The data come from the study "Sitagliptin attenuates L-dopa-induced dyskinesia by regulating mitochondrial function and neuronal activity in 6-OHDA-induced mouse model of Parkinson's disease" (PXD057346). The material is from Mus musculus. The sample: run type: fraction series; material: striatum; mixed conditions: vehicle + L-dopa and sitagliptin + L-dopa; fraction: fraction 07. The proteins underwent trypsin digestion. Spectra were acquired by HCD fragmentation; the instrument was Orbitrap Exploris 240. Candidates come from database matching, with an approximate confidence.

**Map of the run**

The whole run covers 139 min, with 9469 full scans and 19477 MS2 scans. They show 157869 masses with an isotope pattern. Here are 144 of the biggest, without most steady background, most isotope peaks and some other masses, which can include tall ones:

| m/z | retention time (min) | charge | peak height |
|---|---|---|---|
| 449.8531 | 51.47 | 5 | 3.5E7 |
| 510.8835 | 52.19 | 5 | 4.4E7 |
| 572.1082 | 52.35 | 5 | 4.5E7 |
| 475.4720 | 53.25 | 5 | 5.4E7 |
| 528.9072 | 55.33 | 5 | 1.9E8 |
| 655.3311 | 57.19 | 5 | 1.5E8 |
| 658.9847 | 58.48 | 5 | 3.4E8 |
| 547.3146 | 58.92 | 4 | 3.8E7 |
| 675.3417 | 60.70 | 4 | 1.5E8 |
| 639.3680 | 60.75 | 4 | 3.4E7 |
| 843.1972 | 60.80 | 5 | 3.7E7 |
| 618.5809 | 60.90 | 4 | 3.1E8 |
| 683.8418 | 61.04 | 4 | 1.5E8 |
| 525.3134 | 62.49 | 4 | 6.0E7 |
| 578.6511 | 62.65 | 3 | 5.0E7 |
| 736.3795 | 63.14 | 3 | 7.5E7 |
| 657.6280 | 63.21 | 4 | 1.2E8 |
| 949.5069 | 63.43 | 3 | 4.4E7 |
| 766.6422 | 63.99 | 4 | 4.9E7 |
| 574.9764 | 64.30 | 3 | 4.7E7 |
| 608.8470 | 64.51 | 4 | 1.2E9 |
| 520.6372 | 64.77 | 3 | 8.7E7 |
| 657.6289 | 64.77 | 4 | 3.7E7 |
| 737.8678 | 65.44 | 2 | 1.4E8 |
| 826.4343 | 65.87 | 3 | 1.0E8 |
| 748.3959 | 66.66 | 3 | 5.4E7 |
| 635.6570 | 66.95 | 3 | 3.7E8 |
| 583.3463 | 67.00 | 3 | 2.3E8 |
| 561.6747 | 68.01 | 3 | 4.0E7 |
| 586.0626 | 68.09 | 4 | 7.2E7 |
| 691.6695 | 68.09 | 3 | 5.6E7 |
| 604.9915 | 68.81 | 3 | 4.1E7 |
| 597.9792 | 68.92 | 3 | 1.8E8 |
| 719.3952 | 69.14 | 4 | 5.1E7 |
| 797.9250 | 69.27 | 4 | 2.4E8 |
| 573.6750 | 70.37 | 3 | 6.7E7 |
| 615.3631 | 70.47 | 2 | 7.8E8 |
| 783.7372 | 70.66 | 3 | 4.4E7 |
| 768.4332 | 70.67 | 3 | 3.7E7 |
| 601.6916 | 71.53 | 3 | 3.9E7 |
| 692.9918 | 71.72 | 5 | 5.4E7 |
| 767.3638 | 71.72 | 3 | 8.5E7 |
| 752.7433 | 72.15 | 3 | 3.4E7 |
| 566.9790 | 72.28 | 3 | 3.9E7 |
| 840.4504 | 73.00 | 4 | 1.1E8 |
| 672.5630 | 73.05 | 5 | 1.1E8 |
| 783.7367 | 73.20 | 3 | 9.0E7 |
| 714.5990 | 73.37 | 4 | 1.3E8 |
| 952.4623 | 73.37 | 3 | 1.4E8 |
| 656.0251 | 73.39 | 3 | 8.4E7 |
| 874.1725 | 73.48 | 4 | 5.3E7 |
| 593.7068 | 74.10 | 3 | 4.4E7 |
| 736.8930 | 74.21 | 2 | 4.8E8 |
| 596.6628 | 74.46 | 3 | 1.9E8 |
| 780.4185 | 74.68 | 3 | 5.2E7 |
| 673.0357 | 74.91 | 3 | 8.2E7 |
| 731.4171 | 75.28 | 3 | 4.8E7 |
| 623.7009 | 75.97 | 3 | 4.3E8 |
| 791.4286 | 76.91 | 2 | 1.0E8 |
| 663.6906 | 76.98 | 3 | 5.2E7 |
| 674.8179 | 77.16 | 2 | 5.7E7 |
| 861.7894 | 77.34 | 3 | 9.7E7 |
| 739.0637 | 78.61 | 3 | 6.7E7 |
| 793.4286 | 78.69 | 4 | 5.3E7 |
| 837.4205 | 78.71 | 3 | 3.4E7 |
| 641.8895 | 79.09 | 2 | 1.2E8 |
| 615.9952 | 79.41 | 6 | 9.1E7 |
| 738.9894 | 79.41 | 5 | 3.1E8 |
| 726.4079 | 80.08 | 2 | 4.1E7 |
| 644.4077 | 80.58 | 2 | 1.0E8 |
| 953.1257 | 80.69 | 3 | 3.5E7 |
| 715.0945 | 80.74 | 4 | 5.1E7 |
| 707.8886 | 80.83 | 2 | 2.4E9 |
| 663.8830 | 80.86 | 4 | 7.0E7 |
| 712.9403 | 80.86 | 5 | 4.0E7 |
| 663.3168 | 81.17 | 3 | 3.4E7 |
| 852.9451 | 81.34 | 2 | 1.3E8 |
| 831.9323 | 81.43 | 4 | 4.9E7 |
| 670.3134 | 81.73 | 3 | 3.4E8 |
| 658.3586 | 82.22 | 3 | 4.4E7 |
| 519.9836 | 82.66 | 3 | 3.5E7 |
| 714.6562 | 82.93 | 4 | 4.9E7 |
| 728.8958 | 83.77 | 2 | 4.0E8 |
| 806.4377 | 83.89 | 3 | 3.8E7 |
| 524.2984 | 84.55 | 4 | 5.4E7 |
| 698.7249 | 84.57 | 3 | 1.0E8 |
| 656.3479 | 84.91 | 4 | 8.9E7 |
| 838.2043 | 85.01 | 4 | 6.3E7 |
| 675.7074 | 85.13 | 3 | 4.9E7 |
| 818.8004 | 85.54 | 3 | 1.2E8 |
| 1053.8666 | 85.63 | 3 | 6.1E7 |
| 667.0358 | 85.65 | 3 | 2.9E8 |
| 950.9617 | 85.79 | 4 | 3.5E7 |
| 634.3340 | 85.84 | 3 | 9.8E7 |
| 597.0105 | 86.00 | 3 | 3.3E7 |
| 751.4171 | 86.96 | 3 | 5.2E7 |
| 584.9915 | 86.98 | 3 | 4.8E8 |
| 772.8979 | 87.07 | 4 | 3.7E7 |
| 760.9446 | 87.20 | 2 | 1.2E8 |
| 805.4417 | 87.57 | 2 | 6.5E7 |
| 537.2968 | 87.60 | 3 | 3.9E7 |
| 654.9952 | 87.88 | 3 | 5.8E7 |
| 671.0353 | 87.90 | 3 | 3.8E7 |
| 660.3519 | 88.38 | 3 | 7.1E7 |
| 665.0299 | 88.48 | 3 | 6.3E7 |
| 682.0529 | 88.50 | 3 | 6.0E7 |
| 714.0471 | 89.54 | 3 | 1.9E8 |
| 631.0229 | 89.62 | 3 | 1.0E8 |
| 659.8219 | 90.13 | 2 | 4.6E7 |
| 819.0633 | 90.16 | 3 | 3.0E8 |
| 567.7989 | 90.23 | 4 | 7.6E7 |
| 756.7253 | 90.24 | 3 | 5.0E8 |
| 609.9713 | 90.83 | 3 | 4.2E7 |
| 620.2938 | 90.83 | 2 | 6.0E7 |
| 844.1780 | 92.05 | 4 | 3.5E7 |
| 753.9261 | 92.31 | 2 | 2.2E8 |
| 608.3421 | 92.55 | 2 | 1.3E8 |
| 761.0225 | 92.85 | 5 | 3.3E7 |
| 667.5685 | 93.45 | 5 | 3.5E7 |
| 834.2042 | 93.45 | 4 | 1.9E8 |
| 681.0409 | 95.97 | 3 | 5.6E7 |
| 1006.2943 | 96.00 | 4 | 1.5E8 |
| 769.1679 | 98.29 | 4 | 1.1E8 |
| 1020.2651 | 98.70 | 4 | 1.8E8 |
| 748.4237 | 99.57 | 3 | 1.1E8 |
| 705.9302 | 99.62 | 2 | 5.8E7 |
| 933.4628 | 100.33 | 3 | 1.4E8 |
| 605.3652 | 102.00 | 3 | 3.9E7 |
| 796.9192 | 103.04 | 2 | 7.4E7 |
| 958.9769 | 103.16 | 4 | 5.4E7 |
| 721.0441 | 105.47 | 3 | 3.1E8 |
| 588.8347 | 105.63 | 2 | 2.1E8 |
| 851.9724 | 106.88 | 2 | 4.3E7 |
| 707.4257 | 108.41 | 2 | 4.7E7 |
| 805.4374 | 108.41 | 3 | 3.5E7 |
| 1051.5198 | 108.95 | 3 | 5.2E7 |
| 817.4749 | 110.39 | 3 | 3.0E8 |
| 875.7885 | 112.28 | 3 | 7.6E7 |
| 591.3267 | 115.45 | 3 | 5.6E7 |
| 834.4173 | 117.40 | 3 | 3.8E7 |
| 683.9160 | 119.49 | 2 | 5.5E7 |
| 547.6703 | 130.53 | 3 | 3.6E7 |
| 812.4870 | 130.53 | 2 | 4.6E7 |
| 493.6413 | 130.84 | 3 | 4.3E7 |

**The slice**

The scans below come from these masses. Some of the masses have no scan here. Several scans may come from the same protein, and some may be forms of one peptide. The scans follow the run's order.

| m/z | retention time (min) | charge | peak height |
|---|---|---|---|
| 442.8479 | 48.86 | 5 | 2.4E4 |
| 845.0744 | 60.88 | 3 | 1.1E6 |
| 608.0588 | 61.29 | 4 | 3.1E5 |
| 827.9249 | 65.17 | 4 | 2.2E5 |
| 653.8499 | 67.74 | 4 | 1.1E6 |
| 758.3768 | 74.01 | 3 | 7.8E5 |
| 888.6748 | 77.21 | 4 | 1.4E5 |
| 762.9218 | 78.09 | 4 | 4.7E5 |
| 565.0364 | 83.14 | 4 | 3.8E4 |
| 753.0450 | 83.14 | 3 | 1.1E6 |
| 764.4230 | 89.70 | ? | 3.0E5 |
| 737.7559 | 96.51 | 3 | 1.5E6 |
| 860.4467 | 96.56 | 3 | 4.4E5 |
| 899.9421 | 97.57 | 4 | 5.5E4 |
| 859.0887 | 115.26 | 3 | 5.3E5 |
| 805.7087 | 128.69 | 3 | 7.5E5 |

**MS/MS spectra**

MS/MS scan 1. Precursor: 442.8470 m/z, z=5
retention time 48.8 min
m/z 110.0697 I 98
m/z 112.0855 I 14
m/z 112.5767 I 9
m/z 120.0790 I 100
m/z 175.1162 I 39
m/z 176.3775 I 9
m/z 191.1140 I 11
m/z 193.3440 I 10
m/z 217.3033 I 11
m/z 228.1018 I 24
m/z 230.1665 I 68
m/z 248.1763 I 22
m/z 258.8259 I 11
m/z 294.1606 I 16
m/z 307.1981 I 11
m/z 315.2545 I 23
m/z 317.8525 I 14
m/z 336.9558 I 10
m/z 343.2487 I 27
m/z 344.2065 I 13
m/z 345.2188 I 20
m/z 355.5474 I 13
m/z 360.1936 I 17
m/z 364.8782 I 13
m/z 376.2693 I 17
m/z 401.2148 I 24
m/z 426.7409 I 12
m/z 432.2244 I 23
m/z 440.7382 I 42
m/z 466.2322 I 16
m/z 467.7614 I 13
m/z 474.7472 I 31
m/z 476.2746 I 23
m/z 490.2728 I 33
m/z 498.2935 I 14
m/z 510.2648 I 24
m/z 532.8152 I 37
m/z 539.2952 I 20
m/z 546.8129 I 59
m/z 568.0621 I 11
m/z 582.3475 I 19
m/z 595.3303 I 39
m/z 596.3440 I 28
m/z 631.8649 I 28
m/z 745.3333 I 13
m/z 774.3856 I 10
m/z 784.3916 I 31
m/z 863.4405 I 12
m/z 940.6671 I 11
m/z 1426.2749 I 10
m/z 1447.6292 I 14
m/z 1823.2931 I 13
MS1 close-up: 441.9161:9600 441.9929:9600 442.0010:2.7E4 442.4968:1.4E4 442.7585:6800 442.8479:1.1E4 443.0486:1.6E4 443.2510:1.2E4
Explained peaks: y1 +R (175.1162) | y3 +GI (345.2188) | y7²⁺ (401.2148) | y8²⁺ +F (474.7472) | y9²⁺ +A (510.2648) | y14³⁺ (539.2952) | b1 +[+229.1629]-L (343.2487) | b3 +HD (595.3303) | b5²⁺ +ER (440.7382) | b5³⁺ (294.1606) | b6²⁺ +V (490.2728) | b7²⁺ +L (546.8129) | b7³⁺ (364.8782) | b8²⁺ +V (596.3440) | b9²⁺ +A (631.8649) | y7-NH3 (784.3916) | y8-NH3²⁺ (466.2322) | b5-NH3 (863.4405) | b5-NH3²⁺ (432.2244) | a1 (315.2545) | int(ERVL) (498.2935) | H immonium (110.0697) | R-NH3 immonium (112.0855) | F immonium (120.0790) | tag ion (230.1665)
Candidates, best first:
  [+229.1629]-LHDERVLVAFGQRDGIR, probability 99%

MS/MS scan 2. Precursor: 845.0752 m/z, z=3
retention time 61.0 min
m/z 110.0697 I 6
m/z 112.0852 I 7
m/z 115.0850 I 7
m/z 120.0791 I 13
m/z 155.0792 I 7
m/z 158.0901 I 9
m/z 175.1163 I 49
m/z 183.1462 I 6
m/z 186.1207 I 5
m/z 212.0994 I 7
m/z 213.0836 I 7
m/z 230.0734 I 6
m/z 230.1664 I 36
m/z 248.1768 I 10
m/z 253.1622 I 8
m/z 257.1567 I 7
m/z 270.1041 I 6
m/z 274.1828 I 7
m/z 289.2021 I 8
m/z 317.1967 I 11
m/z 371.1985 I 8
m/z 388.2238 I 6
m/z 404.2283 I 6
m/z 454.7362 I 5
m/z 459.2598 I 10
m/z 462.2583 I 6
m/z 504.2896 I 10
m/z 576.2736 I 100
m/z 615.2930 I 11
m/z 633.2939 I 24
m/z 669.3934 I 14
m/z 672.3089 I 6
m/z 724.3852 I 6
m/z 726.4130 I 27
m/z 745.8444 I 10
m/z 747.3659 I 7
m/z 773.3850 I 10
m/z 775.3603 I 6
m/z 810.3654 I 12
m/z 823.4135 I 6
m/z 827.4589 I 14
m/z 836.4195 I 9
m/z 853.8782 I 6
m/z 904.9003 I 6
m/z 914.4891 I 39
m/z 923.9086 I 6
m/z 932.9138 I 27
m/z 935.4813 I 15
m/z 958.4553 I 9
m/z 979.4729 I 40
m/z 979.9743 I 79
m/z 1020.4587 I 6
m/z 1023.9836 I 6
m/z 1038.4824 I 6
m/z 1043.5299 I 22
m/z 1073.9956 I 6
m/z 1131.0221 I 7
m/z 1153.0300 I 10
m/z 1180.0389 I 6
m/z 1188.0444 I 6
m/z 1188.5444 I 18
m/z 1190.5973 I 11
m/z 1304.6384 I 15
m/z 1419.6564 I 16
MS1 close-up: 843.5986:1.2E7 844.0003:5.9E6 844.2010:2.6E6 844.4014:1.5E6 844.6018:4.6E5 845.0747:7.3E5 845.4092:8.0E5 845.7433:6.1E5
Explained peaks: y1 +R (175.1163) | y2 +V (274.1828) | y3 +N (388.2238) | y4 +A (459.2598) | y6 +PL (669.3934) | y7 +G (726.4130) | y8 +T (827.4589) | y9 +S (914.4891) | y10 +E (1043.5299) | y11 +F (1190.5973) | y12 +N (1304.6384) | y13 +D (1419.6564) | y18²⁺ (979.4729) | b1 +[+229.1629]-S (317.1967) | b2 +S (404.2283) | b4 +GD (576.2736) | b5 +G (633.2939) | b8 +PDL (958.4553) | b10²⁺ +RD (615.2930) | b11²⁺ +N (672.3089) | b12²⁺ +F (745.8444) | b13²⁺ +E (810.3654) | b14²⁺ +S (853.8782) | b16²⁺ +TG (932.9138) | y1-NH3 (158.0901) | y2-NH3 (257.1567) | y3-NH3 (371.1985) | y15-NH3²⁺ (836.4195) | b16-H2O²⁺ (923.9086) | a1 (289.2021) | int(GP) (155.0792) | int(PD) (213.0836) | int(DN) (230.0734) | int(DGP) (270.1041) | R-NH3 immonium (112.0852) | F immonium (120.0791) | tag ion (230.1664) | y18²⁺ isotope (979.9743)
Candidates, best first:
  [+229.1629]-SSGDGPDLRDNFESTGPLANVR, probability 99%

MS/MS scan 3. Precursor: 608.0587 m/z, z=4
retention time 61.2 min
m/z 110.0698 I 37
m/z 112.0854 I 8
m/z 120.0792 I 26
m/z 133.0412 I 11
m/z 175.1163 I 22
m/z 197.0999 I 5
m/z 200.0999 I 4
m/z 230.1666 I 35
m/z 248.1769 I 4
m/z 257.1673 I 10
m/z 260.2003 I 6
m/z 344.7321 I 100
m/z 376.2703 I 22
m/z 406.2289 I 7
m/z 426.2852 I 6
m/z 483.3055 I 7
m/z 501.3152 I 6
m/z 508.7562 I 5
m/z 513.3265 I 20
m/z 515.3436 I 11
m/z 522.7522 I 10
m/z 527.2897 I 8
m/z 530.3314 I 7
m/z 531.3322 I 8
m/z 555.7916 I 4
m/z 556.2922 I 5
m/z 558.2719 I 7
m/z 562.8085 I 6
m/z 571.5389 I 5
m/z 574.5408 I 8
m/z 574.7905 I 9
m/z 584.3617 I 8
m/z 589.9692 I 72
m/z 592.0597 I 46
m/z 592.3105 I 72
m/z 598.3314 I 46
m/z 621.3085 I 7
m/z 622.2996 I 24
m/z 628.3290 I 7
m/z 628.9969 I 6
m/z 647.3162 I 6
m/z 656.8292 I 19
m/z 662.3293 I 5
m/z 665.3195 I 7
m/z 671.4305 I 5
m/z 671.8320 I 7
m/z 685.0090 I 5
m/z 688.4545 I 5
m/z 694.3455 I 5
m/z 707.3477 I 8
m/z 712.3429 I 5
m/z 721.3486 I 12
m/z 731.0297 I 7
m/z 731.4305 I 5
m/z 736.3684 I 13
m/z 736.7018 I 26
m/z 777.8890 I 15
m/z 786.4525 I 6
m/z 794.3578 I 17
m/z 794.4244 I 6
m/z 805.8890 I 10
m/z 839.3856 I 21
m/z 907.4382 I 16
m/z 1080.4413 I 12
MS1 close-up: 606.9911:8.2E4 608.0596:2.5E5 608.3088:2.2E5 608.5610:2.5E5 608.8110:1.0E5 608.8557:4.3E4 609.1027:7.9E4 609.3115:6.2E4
Explained peaks: y1 +R (175.1163) | y4 +GVK[+229.1629] (688.4545) | y4²⁺ (344.7321) | y7²⁺ +C[+57.0215]FD (555.7916) | y8²⁺ +M (621.3085) | y9²⁺ +A (656.8292) | y10²⁺ +E (721.3486) | y11²⁺ +L (777.8890) | y13³⁺ +GR (589.9692) | y15³⁺ +GN[+0.9840] (647.3162) | y16³⁺ +L (685.0090) | b4 (662.3293) | y2-NH3 (515.3436) | y4-NH3 (671.4305) | y5-NH3 (786.4525) | y10-H2O²⁺ (712.3429) | b2-CH4SO (426.2852) | b3-CH4SO (483.3055) | b4-CH4SO (598.3314) | p-CH4SO⁴⁺ (592.0597) | R-NH3 immonium (112.0854) | F immonium (120.0792) | C(cam) immonium (133.0412) | tag ion (230.1666) | y7²⁺ isotope (556.2922) | p-CH4SO⁴⁺ isotope (592.3105)
Candidates, best first:
  [+229.1629]-M[+15.9949]LGN[+0.9840]GRLEAMC[+57.0215]FDGVK[+229.1629]R, probability 95%

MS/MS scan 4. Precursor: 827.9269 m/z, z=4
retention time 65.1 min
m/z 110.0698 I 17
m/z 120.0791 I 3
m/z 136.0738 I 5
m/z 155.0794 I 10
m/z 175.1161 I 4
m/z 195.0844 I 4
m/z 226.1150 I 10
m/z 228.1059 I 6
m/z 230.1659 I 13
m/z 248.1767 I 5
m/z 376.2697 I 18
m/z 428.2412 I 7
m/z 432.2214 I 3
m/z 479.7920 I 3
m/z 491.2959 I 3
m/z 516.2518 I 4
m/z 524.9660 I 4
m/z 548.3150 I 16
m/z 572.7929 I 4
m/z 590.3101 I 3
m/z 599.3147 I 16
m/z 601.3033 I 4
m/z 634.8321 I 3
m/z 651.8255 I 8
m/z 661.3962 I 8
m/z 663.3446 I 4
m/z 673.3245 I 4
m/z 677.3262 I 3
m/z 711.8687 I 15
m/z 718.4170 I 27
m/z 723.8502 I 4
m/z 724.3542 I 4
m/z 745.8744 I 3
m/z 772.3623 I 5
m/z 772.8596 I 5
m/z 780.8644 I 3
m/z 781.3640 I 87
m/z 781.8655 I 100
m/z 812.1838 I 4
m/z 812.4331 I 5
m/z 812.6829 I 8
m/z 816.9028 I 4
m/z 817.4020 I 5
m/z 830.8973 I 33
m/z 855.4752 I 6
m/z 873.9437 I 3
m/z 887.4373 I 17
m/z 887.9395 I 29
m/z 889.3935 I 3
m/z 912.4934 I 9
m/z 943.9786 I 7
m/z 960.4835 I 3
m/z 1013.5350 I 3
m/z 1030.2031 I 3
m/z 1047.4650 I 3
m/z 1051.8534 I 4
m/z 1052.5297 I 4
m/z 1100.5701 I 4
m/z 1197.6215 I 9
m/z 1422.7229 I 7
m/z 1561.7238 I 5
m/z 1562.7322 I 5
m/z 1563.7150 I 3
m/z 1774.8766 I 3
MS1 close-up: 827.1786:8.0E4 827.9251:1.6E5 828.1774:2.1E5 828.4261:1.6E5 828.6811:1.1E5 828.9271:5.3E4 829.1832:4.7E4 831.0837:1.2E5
Explained peaks: y1 +K[+229.1629] (376.2697) | y2 +D (491.2959) | y3 +G (548.3150) | y4 +L (661.3962) | y5 +G (718.4170) | y6 +H (855.4752) | y6²⁺ (428.2412) | y7 +G (912.4934) | y8 +T (1013.5350) | y9 +S (1100.5701) | y10 +P (1197.6215) | y10²⁺ (599.3147) | y11²⁺ +A (634.8321) | y12²⁺ +G (663.3446) | y13 +P (1422.7229) | y13²⁺ (711.8687) | b7²⁺ (516.2518) | b8²⁺ +L (572.7929) | b9²⁺ +G (601.3033) | b10²⁺ +T (651.8255) | b12²⁺ +SG (723.8502) | b13 +D (1561.7238) | b13²⁺ (781.3640) | b14²⁺ +V (830.8973) | b15²⁺ +L (887.4373) | b16²⁺ +L (943.9786) | y10-H2O²⁺ (590.3101) | b13-H2O²⁺ (772.3623) | int(PG) (155.0794) | int(GH) (195.0844) | int(PGA) (226.1150) | H immonium (110.0698) | tag ion (230.1659) | b12²⁺ isotope (724.3542) | b13-H2O²⁺ isotope (772.8596) | b13²⁺ isotope (781.8655) | b15²⁺ isotope (887.9395) | b13 isotope (1562.7322)
Candidates, best first:
  [+229.1629]-GLRGEC[+57.0215]ELGTSGDVLLPGAPSTGHGLGDK[+229.1629], probability 99%

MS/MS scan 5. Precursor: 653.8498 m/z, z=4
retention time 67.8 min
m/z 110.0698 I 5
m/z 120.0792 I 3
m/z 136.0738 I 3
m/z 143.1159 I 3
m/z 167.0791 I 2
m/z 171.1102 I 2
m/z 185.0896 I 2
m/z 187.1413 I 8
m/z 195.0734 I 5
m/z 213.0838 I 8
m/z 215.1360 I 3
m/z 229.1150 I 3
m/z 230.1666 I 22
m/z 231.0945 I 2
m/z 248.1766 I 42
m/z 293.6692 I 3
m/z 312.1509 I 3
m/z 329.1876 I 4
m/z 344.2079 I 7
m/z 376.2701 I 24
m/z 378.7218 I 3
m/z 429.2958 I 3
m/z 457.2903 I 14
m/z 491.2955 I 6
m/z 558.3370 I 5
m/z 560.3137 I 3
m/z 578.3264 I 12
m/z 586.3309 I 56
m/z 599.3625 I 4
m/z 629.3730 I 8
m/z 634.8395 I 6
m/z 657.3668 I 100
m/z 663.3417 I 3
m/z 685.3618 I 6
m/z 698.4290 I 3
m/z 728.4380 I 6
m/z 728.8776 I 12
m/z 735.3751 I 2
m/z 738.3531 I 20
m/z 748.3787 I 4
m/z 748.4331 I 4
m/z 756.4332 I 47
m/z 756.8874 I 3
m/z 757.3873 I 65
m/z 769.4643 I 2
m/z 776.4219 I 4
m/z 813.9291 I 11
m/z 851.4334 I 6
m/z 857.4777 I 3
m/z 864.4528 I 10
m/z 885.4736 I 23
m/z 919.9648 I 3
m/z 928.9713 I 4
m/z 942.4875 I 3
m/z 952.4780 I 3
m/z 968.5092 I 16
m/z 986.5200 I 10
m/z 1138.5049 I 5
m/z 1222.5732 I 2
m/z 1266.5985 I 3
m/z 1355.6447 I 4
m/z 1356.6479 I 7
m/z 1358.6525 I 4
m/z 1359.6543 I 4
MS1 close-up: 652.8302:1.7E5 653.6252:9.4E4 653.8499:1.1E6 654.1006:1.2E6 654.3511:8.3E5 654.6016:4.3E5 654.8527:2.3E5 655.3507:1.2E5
Explained peaks: y1 +K[+229.1629] (376.2701) | y2 +D (491.2955) | y3 +S (578.3264) | b4 (657.3668) | b5 +V (756.4332) | b6 +E (885.4736) | y3-H2O (560.3137) | a4 (629.3730) | a5 (728.4380) | a6 (857.4777) | F immonium (120.0792) | Y immonium (136.0738) | tag ion (230.1666)
Candidates, best first:
  [+229.1629]-DQALVEIN[+0.9840]IAVLYSFQSDK[+229.1629], probability 70%
  [+229.1629]-DQALVEINIAVLYSFQ[+0.9840]SDK[+229.1629], probability 10%

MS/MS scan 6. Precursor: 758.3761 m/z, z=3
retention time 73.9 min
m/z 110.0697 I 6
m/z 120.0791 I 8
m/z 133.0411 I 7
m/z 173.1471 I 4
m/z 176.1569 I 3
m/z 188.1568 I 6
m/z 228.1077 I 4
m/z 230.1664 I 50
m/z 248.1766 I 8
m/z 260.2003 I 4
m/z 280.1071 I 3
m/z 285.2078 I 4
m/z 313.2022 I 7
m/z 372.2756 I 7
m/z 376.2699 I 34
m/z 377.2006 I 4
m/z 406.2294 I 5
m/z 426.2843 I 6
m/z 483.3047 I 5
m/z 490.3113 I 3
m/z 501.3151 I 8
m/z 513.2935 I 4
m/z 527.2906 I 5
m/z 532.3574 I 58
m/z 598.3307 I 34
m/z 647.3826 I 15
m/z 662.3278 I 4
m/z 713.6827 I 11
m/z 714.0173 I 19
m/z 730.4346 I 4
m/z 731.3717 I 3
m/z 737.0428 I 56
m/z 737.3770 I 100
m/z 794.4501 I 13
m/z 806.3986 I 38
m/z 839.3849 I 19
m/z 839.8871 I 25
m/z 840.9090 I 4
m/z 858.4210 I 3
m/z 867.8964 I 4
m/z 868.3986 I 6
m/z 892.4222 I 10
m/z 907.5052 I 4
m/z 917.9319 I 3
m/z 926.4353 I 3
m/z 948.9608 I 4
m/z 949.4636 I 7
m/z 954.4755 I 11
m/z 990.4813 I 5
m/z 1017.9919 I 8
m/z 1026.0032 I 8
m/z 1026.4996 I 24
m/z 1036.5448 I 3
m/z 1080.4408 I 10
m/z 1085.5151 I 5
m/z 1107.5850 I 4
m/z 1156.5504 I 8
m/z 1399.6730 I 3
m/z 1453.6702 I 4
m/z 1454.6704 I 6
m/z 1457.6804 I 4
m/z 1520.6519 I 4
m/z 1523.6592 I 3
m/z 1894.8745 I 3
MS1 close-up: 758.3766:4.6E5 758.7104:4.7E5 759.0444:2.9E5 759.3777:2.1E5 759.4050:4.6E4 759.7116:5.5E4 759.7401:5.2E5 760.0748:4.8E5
Explained peaks: y1 +K[+229.1629] (376.2699) | y3 +GV (532.3574) | y4 +D (647.3826) | y5 +F (794.4501) | y6 +C[+57.0215] (954.4755) | y7 +M (1085.5151) | y8 +A (1156.5504) | y12²⁺ (806.3986) | y14²⁺ +GN[+0.9840] (892.4222) | y15²⁺ +L (948.9608) | b1 +[+229.1629]-M[+15.9949] (377.2006) | b4 +LGN[+0.9840] (662.3278) | b2-CH4SO (426.2843) | b3-CH4SO (483.3047) | b4-CH4SO (598.3307) | b6-NH3 (858.4210) | p-CH4SO³⁺ (737.0428) | F immonium (120.0791) | C(cam) immonium (133.0411) | tag ion (230.1664) | p-CH4SO³⁺ isotope (737.3770) | y15²⁺ isotope (949.4636)
Candidates, best first:
  [+229.1629]-M[+15.9949]LGN[+0.9840]GRLEAMC[+57.0215]FDGVK[+229.1629], probability 99%

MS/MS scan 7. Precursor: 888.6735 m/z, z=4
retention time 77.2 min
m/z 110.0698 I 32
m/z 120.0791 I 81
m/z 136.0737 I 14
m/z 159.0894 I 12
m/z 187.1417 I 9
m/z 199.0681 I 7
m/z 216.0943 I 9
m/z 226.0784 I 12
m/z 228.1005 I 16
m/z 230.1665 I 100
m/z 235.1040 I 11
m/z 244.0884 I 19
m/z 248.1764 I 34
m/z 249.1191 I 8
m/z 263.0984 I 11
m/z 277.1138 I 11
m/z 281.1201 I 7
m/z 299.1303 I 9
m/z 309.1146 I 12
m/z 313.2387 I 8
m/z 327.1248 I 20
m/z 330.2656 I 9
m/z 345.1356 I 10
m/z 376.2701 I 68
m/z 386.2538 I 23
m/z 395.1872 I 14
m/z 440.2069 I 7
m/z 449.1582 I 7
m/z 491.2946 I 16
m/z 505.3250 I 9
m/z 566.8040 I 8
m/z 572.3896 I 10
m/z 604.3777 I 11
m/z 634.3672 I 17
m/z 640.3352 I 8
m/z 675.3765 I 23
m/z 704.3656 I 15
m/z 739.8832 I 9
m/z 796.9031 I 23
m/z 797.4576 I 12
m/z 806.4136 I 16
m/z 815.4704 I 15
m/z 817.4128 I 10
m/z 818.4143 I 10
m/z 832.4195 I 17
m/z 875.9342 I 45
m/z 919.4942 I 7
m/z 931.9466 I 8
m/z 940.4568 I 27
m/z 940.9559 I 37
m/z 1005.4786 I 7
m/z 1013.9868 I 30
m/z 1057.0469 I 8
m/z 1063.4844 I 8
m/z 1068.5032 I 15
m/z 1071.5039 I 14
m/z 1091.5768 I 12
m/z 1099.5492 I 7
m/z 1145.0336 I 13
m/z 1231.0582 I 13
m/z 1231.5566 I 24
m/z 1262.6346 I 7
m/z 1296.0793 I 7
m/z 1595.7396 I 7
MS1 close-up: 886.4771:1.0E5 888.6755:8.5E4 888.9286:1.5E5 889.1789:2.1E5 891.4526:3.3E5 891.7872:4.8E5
Explained peaks: y1 +K[+229.1629] (376.2701) | y2 +D (491.2946) | y3 +L (604.3777) | y7²⁺ (566.8040) | y8²⁺ +F (640.3352) | y9²⁺ +Q (704.3656) | y10²⁺ +A (739.8832) | y11²⁺ +N (796.9031) | y12²⁺ +A (832.4195) | y13²⁺ +S (875.9342) | y14²⁺ +E (940.4568) | y15²⁺ +F (1013.9868) | y16²⁺ +D (1071.5039) | y17²⁺ +F (1145.0336) | y19²⁺ +GD (1231.0582) | b2 +EN (244.0884) | b3 +T (345.1356) | b5 +IK[+229.1629] (815.4704) | b7 +FE (1091.5768) | y8-NH3 (1262.6346) | y14-NH3²⁺ (931.9466) | y15-NH3²⁺ (1005.4786) | b2-H2O (226.0784) | b3-H2O (327.1248) | b4-H2O (440.2069) | b5-H2O (797.4576) | a2 (216.0943) | int(DF-CO) (235.1040) | int(FE-CO) (249.1191) | int(DF) (263.0984) | int(FE) (277.1138) | int(FEGD) (449.1582) | int(K[+229.1629]F) (505.3250) | int(TIK[+229.1629]) (572.3896) | int(K[+229.1629]FE) (634.3672) | F immonium (120.0791) | tag ion (230.1665) | y14²⁺ isotope (940.9559) | y19²⁺ isotope (1231.5566)
Candidates, best first:
  ENTIK[+229.1629]FEGDFDFESANAQFNREELDK[+229.1629], probability 99%

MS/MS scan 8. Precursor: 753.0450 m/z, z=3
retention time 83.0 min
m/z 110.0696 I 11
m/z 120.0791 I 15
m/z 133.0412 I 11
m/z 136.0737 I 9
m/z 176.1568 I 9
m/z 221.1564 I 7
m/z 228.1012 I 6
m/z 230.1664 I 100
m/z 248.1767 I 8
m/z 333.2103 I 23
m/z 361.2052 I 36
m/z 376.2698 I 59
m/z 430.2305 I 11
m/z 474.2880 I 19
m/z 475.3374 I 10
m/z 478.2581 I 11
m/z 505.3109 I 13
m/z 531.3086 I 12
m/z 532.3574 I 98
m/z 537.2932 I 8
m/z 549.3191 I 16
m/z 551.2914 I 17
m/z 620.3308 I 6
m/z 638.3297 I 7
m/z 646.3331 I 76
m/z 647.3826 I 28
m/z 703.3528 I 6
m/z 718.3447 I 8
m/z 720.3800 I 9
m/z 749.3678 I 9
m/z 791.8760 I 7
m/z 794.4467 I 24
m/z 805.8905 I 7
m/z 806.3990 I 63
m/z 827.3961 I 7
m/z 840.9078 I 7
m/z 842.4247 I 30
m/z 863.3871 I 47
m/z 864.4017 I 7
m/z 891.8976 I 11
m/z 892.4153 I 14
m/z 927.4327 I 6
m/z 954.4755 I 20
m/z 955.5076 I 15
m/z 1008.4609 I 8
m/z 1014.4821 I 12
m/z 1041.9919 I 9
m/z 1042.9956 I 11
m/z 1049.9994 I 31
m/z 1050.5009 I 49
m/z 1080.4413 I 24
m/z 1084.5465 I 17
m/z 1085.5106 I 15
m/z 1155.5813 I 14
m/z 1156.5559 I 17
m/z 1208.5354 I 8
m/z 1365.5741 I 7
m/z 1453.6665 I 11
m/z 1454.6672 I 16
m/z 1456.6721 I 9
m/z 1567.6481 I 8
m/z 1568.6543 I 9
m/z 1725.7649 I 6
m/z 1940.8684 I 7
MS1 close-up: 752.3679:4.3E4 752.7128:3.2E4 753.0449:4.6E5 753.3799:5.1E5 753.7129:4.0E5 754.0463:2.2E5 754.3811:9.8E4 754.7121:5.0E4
Relative to scan 6, the neutral mass is about 15.99 Da lighter. Shared peaks include that scan's y3, y4, y5, y6, y7, y8, y12²⁺ and y14²⁺. Shifted by that mass: that scan's b1 to 361.2052, b4 to 646.3331.
Explained peaks: y1 +K[+229.1629] (376.2698) | y2 +V (475.3374) | y3 +G (532.3574) | y4 +D (647.3826) | y5 +F (794.4467) | y6 +C[+57.0215] (954.4755) | y7 +M (1085.5106) | y8 +A (1156.5559) | y12²⁺ (806.3990) | y14²⁺ +GN[+0.9840] (892.4153) | b1 +[+229.1629]-M (361.2052) | b2 +L (474.2880) | b3 +G (531.3086) | b4 +N[+0.9840] (646.3331) | b5 +G (703.3528) | b6²⁺ +R (430.2305) | b8²⁺ +LE (551.2914) | b13 (1725.7649) | b13²⁺ (863.3871) | b14²⁺ +G (891.8976) | b6-NH3 (842.4247) | b7-NH3 (955.5076) | b7-NH3²⁺ (478.2581) | b8-NH3 (1084.5465) | b9-NH3 (1155.5813) | a1 (333.2103) | F immonium (120.0791) | C(cam) immonium (133.0412) | tag ion (230.1664)
Candidates, best first:
  [+229.1629]-MLGN[+0.9840]GRLEAMC[+57.0215]FDGVK[+229.1629], probability 99%

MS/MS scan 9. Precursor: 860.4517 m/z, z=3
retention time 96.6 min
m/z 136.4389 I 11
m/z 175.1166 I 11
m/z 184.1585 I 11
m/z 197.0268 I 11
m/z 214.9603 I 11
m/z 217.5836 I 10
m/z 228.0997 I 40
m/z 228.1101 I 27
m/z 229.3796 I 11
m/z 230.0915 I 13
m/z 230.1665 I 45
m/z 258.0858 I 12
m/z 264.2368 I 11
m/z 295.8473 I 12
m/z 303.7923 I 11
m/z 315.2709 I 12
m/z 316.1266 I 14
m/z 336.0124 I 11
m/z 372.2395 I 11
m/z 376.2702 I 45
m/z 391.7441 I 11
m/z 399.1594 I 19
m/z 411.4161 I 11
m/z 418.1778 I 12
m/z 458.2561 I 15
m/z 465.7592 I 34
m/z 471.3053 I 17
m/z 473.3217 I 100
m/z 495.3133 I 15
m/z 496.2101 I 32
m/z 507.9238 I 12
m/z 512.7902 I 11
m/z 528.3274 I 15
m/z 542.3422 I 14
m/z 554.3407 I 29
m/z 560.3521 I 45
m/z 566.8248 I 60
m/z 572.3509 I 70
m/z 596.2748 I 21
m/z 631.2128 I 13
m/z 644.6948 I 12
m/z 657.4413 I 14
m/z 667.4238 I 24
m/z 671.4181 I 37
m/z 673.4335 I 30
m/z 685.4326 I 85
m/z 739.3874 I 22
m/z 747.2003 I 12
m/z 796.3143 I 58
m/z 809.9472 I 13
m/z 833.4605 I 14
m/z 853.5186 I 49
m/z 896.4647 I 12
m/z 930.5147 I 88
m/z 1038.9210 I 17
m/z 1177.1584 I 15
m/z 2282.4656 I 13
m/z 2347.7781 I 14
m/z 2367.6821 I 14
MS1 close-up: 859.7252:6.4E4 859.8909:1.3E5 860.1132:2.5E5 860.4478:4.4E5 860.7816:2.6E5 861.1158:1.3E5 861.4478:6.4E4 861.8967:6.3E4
Explained peaks: y1 +K[+229.1629] (376.2702) | y2 +P (473.3217) | y3 +S (560.3521) | y4 +L (673.4335) | y5 +C[+57.0215] (833.4605) | y6 +P (930.5147) | y6²⁺ (465.7592) | b2 +[+229.1629]-AA (372.2395) | b3 +V (471.3053) | b4 +T (572.3509) | b5 +I (685.4326) | b7 +PA (853.5186) | y3-H2O (542.3422) | b4-H2O (554.3407) | b5-H2O (667.4238) | a5 (657.4413) | int(PC[+57.0215]-CO) (230.0915) | int(PC[+57.0215]) (258.0858) | int(PWD) (399.1594) | int(PPWD) (496.2101) | tag ion (230.1665)
Candidates, best first:
  [+229.1629]-AAVTIPAPPWDGAGDPC[+57.0215]LSPK[+229.1629] as its M+1 isotope, probability 99%

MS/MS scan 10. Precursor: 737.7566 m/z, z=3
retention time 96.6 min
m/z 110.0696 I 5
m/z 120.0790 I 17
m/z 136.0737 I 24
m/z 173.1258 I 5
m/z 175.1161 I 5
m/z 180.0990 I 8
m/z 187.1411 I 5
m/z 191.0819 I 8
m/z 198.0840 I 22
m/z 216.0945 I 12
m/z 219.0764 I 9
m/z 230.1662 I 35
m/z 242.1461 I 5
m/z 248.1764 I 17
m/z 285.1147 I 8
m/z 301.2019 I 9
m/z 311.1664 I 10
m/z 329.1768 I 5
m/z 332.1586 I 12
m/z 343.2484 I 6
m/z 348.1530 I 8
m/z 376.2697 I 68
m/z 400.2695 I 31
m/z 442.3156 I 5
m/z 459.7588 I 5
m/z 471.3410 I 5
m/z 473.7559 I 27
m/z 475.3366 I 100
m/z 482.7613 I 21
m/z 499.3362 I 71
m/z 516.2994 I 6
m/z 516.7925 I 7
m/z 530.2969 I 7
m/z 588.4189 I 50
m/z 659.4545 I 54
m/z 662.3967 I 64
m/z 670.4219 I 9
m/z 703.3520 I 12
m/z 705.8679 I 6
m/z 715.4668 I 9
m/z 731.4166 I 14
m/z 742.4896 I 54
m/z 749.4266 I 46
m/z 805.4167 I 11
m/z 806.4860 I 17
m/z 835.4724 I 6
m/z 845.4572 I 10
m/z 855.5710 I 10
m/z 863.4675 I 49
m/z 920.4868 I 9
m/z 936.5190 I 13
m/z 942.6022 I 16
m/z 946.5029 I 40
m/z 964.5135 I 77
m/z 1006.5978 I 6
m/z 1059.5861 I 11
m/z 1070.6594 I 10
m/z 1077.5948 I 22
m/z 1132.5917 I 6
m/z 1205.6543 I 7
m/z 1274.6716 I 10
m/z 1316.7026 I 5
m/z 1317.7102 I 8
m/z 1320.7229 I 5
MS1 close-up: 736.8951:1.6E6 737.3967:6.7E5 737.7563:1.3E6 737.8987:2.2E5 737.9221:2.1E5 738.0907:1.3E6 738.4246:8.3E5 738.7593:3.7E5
Explained peaks: y1 +K[+229.1629] (376.2697) | y2 +V (475.3366) | y3 +I (588.4189) | y4 +A (659.4545) | y5 +M[+15.9949] (806.4860) | y7 +SI (1006.5978) | b1 +[+229.1629]-A (301.2019) | b2 +V (400.2695) | b3 +V (499.3362) | b4 +Y (662.3967) | b5 +S (749.4266) | b6 +N (863.4675) | b7 +T (964.5135) | b8 +I (1077.5948) | b9 +Q (1205.6543) | y5-CH4SO (742.4896) | y6-CH4SO (855.5710) | y7-CH4SO (942.6022) | y8-CH4SO (1070.6594) | b5-H2O (731.4166) | b6-H2O (845.4572) | b7-H2O (946.5029) | b8-H2O (1059.5861) | b10-H2O (1274.6716) | a3 (471.3410) | a6 (835.4724) | a7 (936.5190) | int(M[+15.9949]A-CO) (191.0819) | int(NT-H2O) (198.0840) | int(NT) (216.0945) | int(M[+15.9949]A) (219.0764) | int(IQ) (242.1461) | int(NTI-H2O) (311.1664) | int(NTI) (329.1768) | int(IM[+15.9949]A) (332.1586) | int(SIM[+15.9949]) (348.1530) | Y immonium (136.0737) | tag ion (230.1662)
Candidates, best first:
  [+229.1629]-AVVYSNTIQSIM[+15.9949]AIVK[+229.1629], probability 99%

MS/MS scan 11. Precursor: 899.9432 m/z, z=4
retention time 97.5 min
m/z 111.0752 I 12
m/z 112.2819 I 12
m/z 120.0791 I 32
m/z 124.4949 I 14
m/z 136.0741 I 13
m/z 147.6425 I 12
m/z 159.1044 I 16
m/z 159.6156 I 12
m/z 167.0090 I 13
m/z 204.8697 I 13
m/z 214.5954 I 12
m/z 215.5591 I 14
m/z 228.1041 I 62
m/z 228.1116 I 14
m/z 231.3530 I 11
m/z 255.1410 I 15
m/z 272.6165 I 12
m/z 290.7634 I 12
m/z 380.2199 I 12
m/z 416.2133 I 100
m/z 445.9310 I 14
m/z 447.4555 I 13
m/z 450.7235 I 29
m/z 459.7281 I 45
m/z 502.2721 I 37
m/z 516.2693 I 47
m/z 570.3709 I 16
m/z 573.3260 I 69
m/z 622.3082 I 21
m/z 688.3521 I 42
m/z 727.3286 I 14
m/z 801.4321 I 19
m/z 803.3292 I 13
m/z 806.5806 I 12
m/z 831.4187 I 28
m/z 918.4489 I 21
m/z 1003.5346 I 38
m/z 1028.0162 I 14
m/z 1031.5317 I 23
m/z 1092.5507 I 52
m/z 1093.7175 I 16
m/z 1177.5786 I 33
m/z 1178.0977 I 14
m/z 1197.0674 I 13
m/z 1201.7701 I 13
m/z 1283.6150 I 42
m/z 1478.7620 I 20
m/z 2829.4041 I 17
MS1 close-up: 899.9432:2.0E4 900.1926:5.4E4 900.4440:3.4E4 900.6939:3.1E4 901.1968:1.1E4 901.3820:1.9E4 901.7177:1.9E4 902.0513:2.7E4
Explained peaks: y5 (573.3260) | y6 +D (688.3521) | y7 +L (801.4321) | y10 +GSF (1092.5507) | y14 (1478.7620) | y22²⁺ (1177.5786) | y24²⁺ +PD (1283.6150) | b5 (831.4187) | b5²⁺ (416.2133) | b6 +S (918.4489) | b6²⁺ (459.7281) | b7 +L (1031.5317) | b7²⁺ (516.2693) | b9²⁺ +PD (622.3082) | y2-NH3 (255.1410) | b6-H2O²⁺ (450.7235) | a7 (1003.5346) | F immonium (120.0791)
Candidates, best first:
  [+229.1629]-RGSWDSLPDTSSTDRLDSVSIGSFLDTVTPR, probability 90%

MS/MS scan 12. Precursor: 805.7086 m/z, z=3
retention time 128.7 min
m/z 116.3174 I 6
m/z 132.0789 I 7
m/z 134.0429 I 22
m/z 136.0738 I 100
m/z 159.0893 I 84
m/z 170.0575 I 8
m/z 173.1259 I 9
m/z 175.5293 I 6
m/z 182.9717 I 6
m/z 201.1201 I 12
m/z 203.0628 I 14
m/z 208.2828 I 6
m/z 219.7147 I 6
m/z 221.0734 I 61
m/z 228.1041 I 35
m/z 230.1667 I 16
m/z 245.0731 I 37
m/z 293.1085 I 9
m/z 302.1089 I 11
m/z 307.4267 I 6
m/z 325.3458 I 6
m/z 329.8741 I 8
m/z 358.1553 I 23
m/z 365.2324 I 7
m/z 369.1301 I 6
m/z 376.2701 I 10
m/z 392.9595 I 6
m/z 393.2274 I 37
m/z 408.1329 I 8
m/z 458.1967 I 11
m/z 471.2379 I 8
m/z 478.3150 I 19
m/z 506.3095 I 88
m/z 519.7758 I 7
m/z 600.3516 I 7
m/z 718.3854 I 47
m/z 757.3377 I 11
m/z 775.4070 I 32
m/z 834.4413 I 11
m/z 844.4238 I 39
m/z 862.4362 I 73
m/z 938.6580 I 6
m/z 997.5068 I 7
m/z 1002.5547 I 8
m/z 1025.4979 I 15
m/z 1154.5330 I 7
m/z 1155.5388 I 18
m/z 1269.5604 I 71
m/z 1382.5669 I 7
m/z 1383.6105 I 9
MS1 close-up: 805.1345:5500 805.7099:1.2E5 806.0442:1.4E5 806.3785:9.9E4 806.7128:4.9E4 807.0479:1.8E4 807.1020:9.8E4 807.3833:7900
Explained peaks: y1 +D (134.0429) | y2 +S (221.0734) | b1 +[+229.1629]-Y (393.2274) | b2 +L (506.3095) | b4 +PD (718.3854) | b5 +G (775.4070) | b6 +S (862.4362) | b7 +Y (1025.4979) | b8 +E (1154.5330) | b9 +D (1269.5604) | y2-H2O (203.0628) | b6-H2O (844.4238) | a1 (365.2324) | a2 (478.3150) | a6 (834.4413) | a7 (997.5068) | int(IS-CO) (173.1259) | int(IS) (201.1201) | int(ED) (245.0731) | int(YE) (293.1085) | int(DW) (302.1089) | int(DEL) (358.1553) | int(YED) (408.1329) | int(DWGV) (458.1967) | int(DELI) (471.2379) | Y immonium (136.0738) | W immonium (159.0893) | tag ion (230.1667)
Candidates, best first:
  [+229.1629]-YLPDGSYEDWGVDELIISD, probability 99%

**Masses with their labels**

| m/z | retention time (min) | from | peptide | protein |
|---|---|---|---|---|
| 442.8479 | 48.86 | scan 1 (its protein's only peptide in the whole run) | [+229.1629]-LHDERVLVAFGQRDGIR | Trappc4 (rests on one peptide) |
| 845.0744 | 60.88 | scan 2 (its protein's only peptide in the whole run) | [+229.1629]-SSGDGPDLRDNFESTGPLANVR | Nos1 (rests on one peptide) |
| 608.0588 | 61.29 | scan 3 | [+229.1629]-M[+15.9949]LGN[+0.9840]GRLEAMC[+57.0215]FDGVK[+229.1629]R | Eif1ax |
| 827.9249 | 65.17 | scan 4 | [+229.1629]-GLRGEC[+57.0215]ELGTSGDVLLPGAPSTGHGLGDK[+229.1629] | Lurap1 |
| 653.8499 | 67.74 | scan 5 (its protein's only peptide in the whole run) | [+229.1629]-DQALVEIN[+0.9840]IAVLYSFQSDK[+229.1629] (uncertain) | Nos1, if the peptide is right (rests on one peptide) |
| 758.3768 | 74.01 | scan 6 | [+229.1629]-M[+15.9949]LGN[+0.9840]GRLEAMC[+57.0215]FDGVK[+229.1629] | Eif1ax |
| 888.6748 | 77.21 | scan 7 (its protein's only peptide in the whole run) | ENTIK[+229.1629]FEGDFDFESANAQFNREELDK[+229.1629] | Lsm14b (rests on one peptide) |
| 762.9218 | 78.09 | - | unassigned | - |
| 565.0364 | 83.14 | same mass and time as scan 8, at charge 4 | [+229.1629]-MLGN[+0.9840]GRLEAMC[+57.0215]FDGVK[+229.1629] | Eif1ax |
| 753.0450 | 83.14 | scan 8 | [+229.1629]-MLGN[+0.9840]GRLEAMC[+57.0215]FDGVK[+229.1629] | Eif1ax |
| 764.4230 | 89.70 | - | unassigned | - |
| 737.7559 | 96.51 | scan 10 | [+229.1629]-AVVYSNTIQSIM[+15.9949]AIVK[+229.1629] | Gnai2 |
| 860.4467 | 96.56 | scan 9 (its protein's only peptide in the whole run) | [+229.1629]-AAVTIPAPPWDGAGDPC[+57.0215]LSPK[+229.1629] as its M+1 isotope | Drp2 (rests on one peptide) |
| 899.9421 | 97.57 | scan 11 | [+229.1629]-RGSWDSLPDTSSTDRLDSVSIGSFLDTVTPR | Lurap1 |
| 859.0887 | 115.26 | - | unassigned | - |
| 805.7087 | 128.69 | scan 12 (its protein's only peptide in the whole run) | [+229.1629]-YLPDGSYEDWGVDELIISD | Polr2f (rests on one peptide) |

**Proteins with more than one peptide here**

- Scans 3, 6 and 8: 2 peptides of Eukaryotic translation initiation factor 1A, X-chromosomal (Eif1ax, Q8BMJ3). These scans cover residues 41-57 of its 144 residues.
- Scans 4 and 11: 2 peptides of Leucine rich adaptor protein 1 (Lurap1, Q9D6I9). These scans cover residues 30-58 and 124-154 of its 239 residues.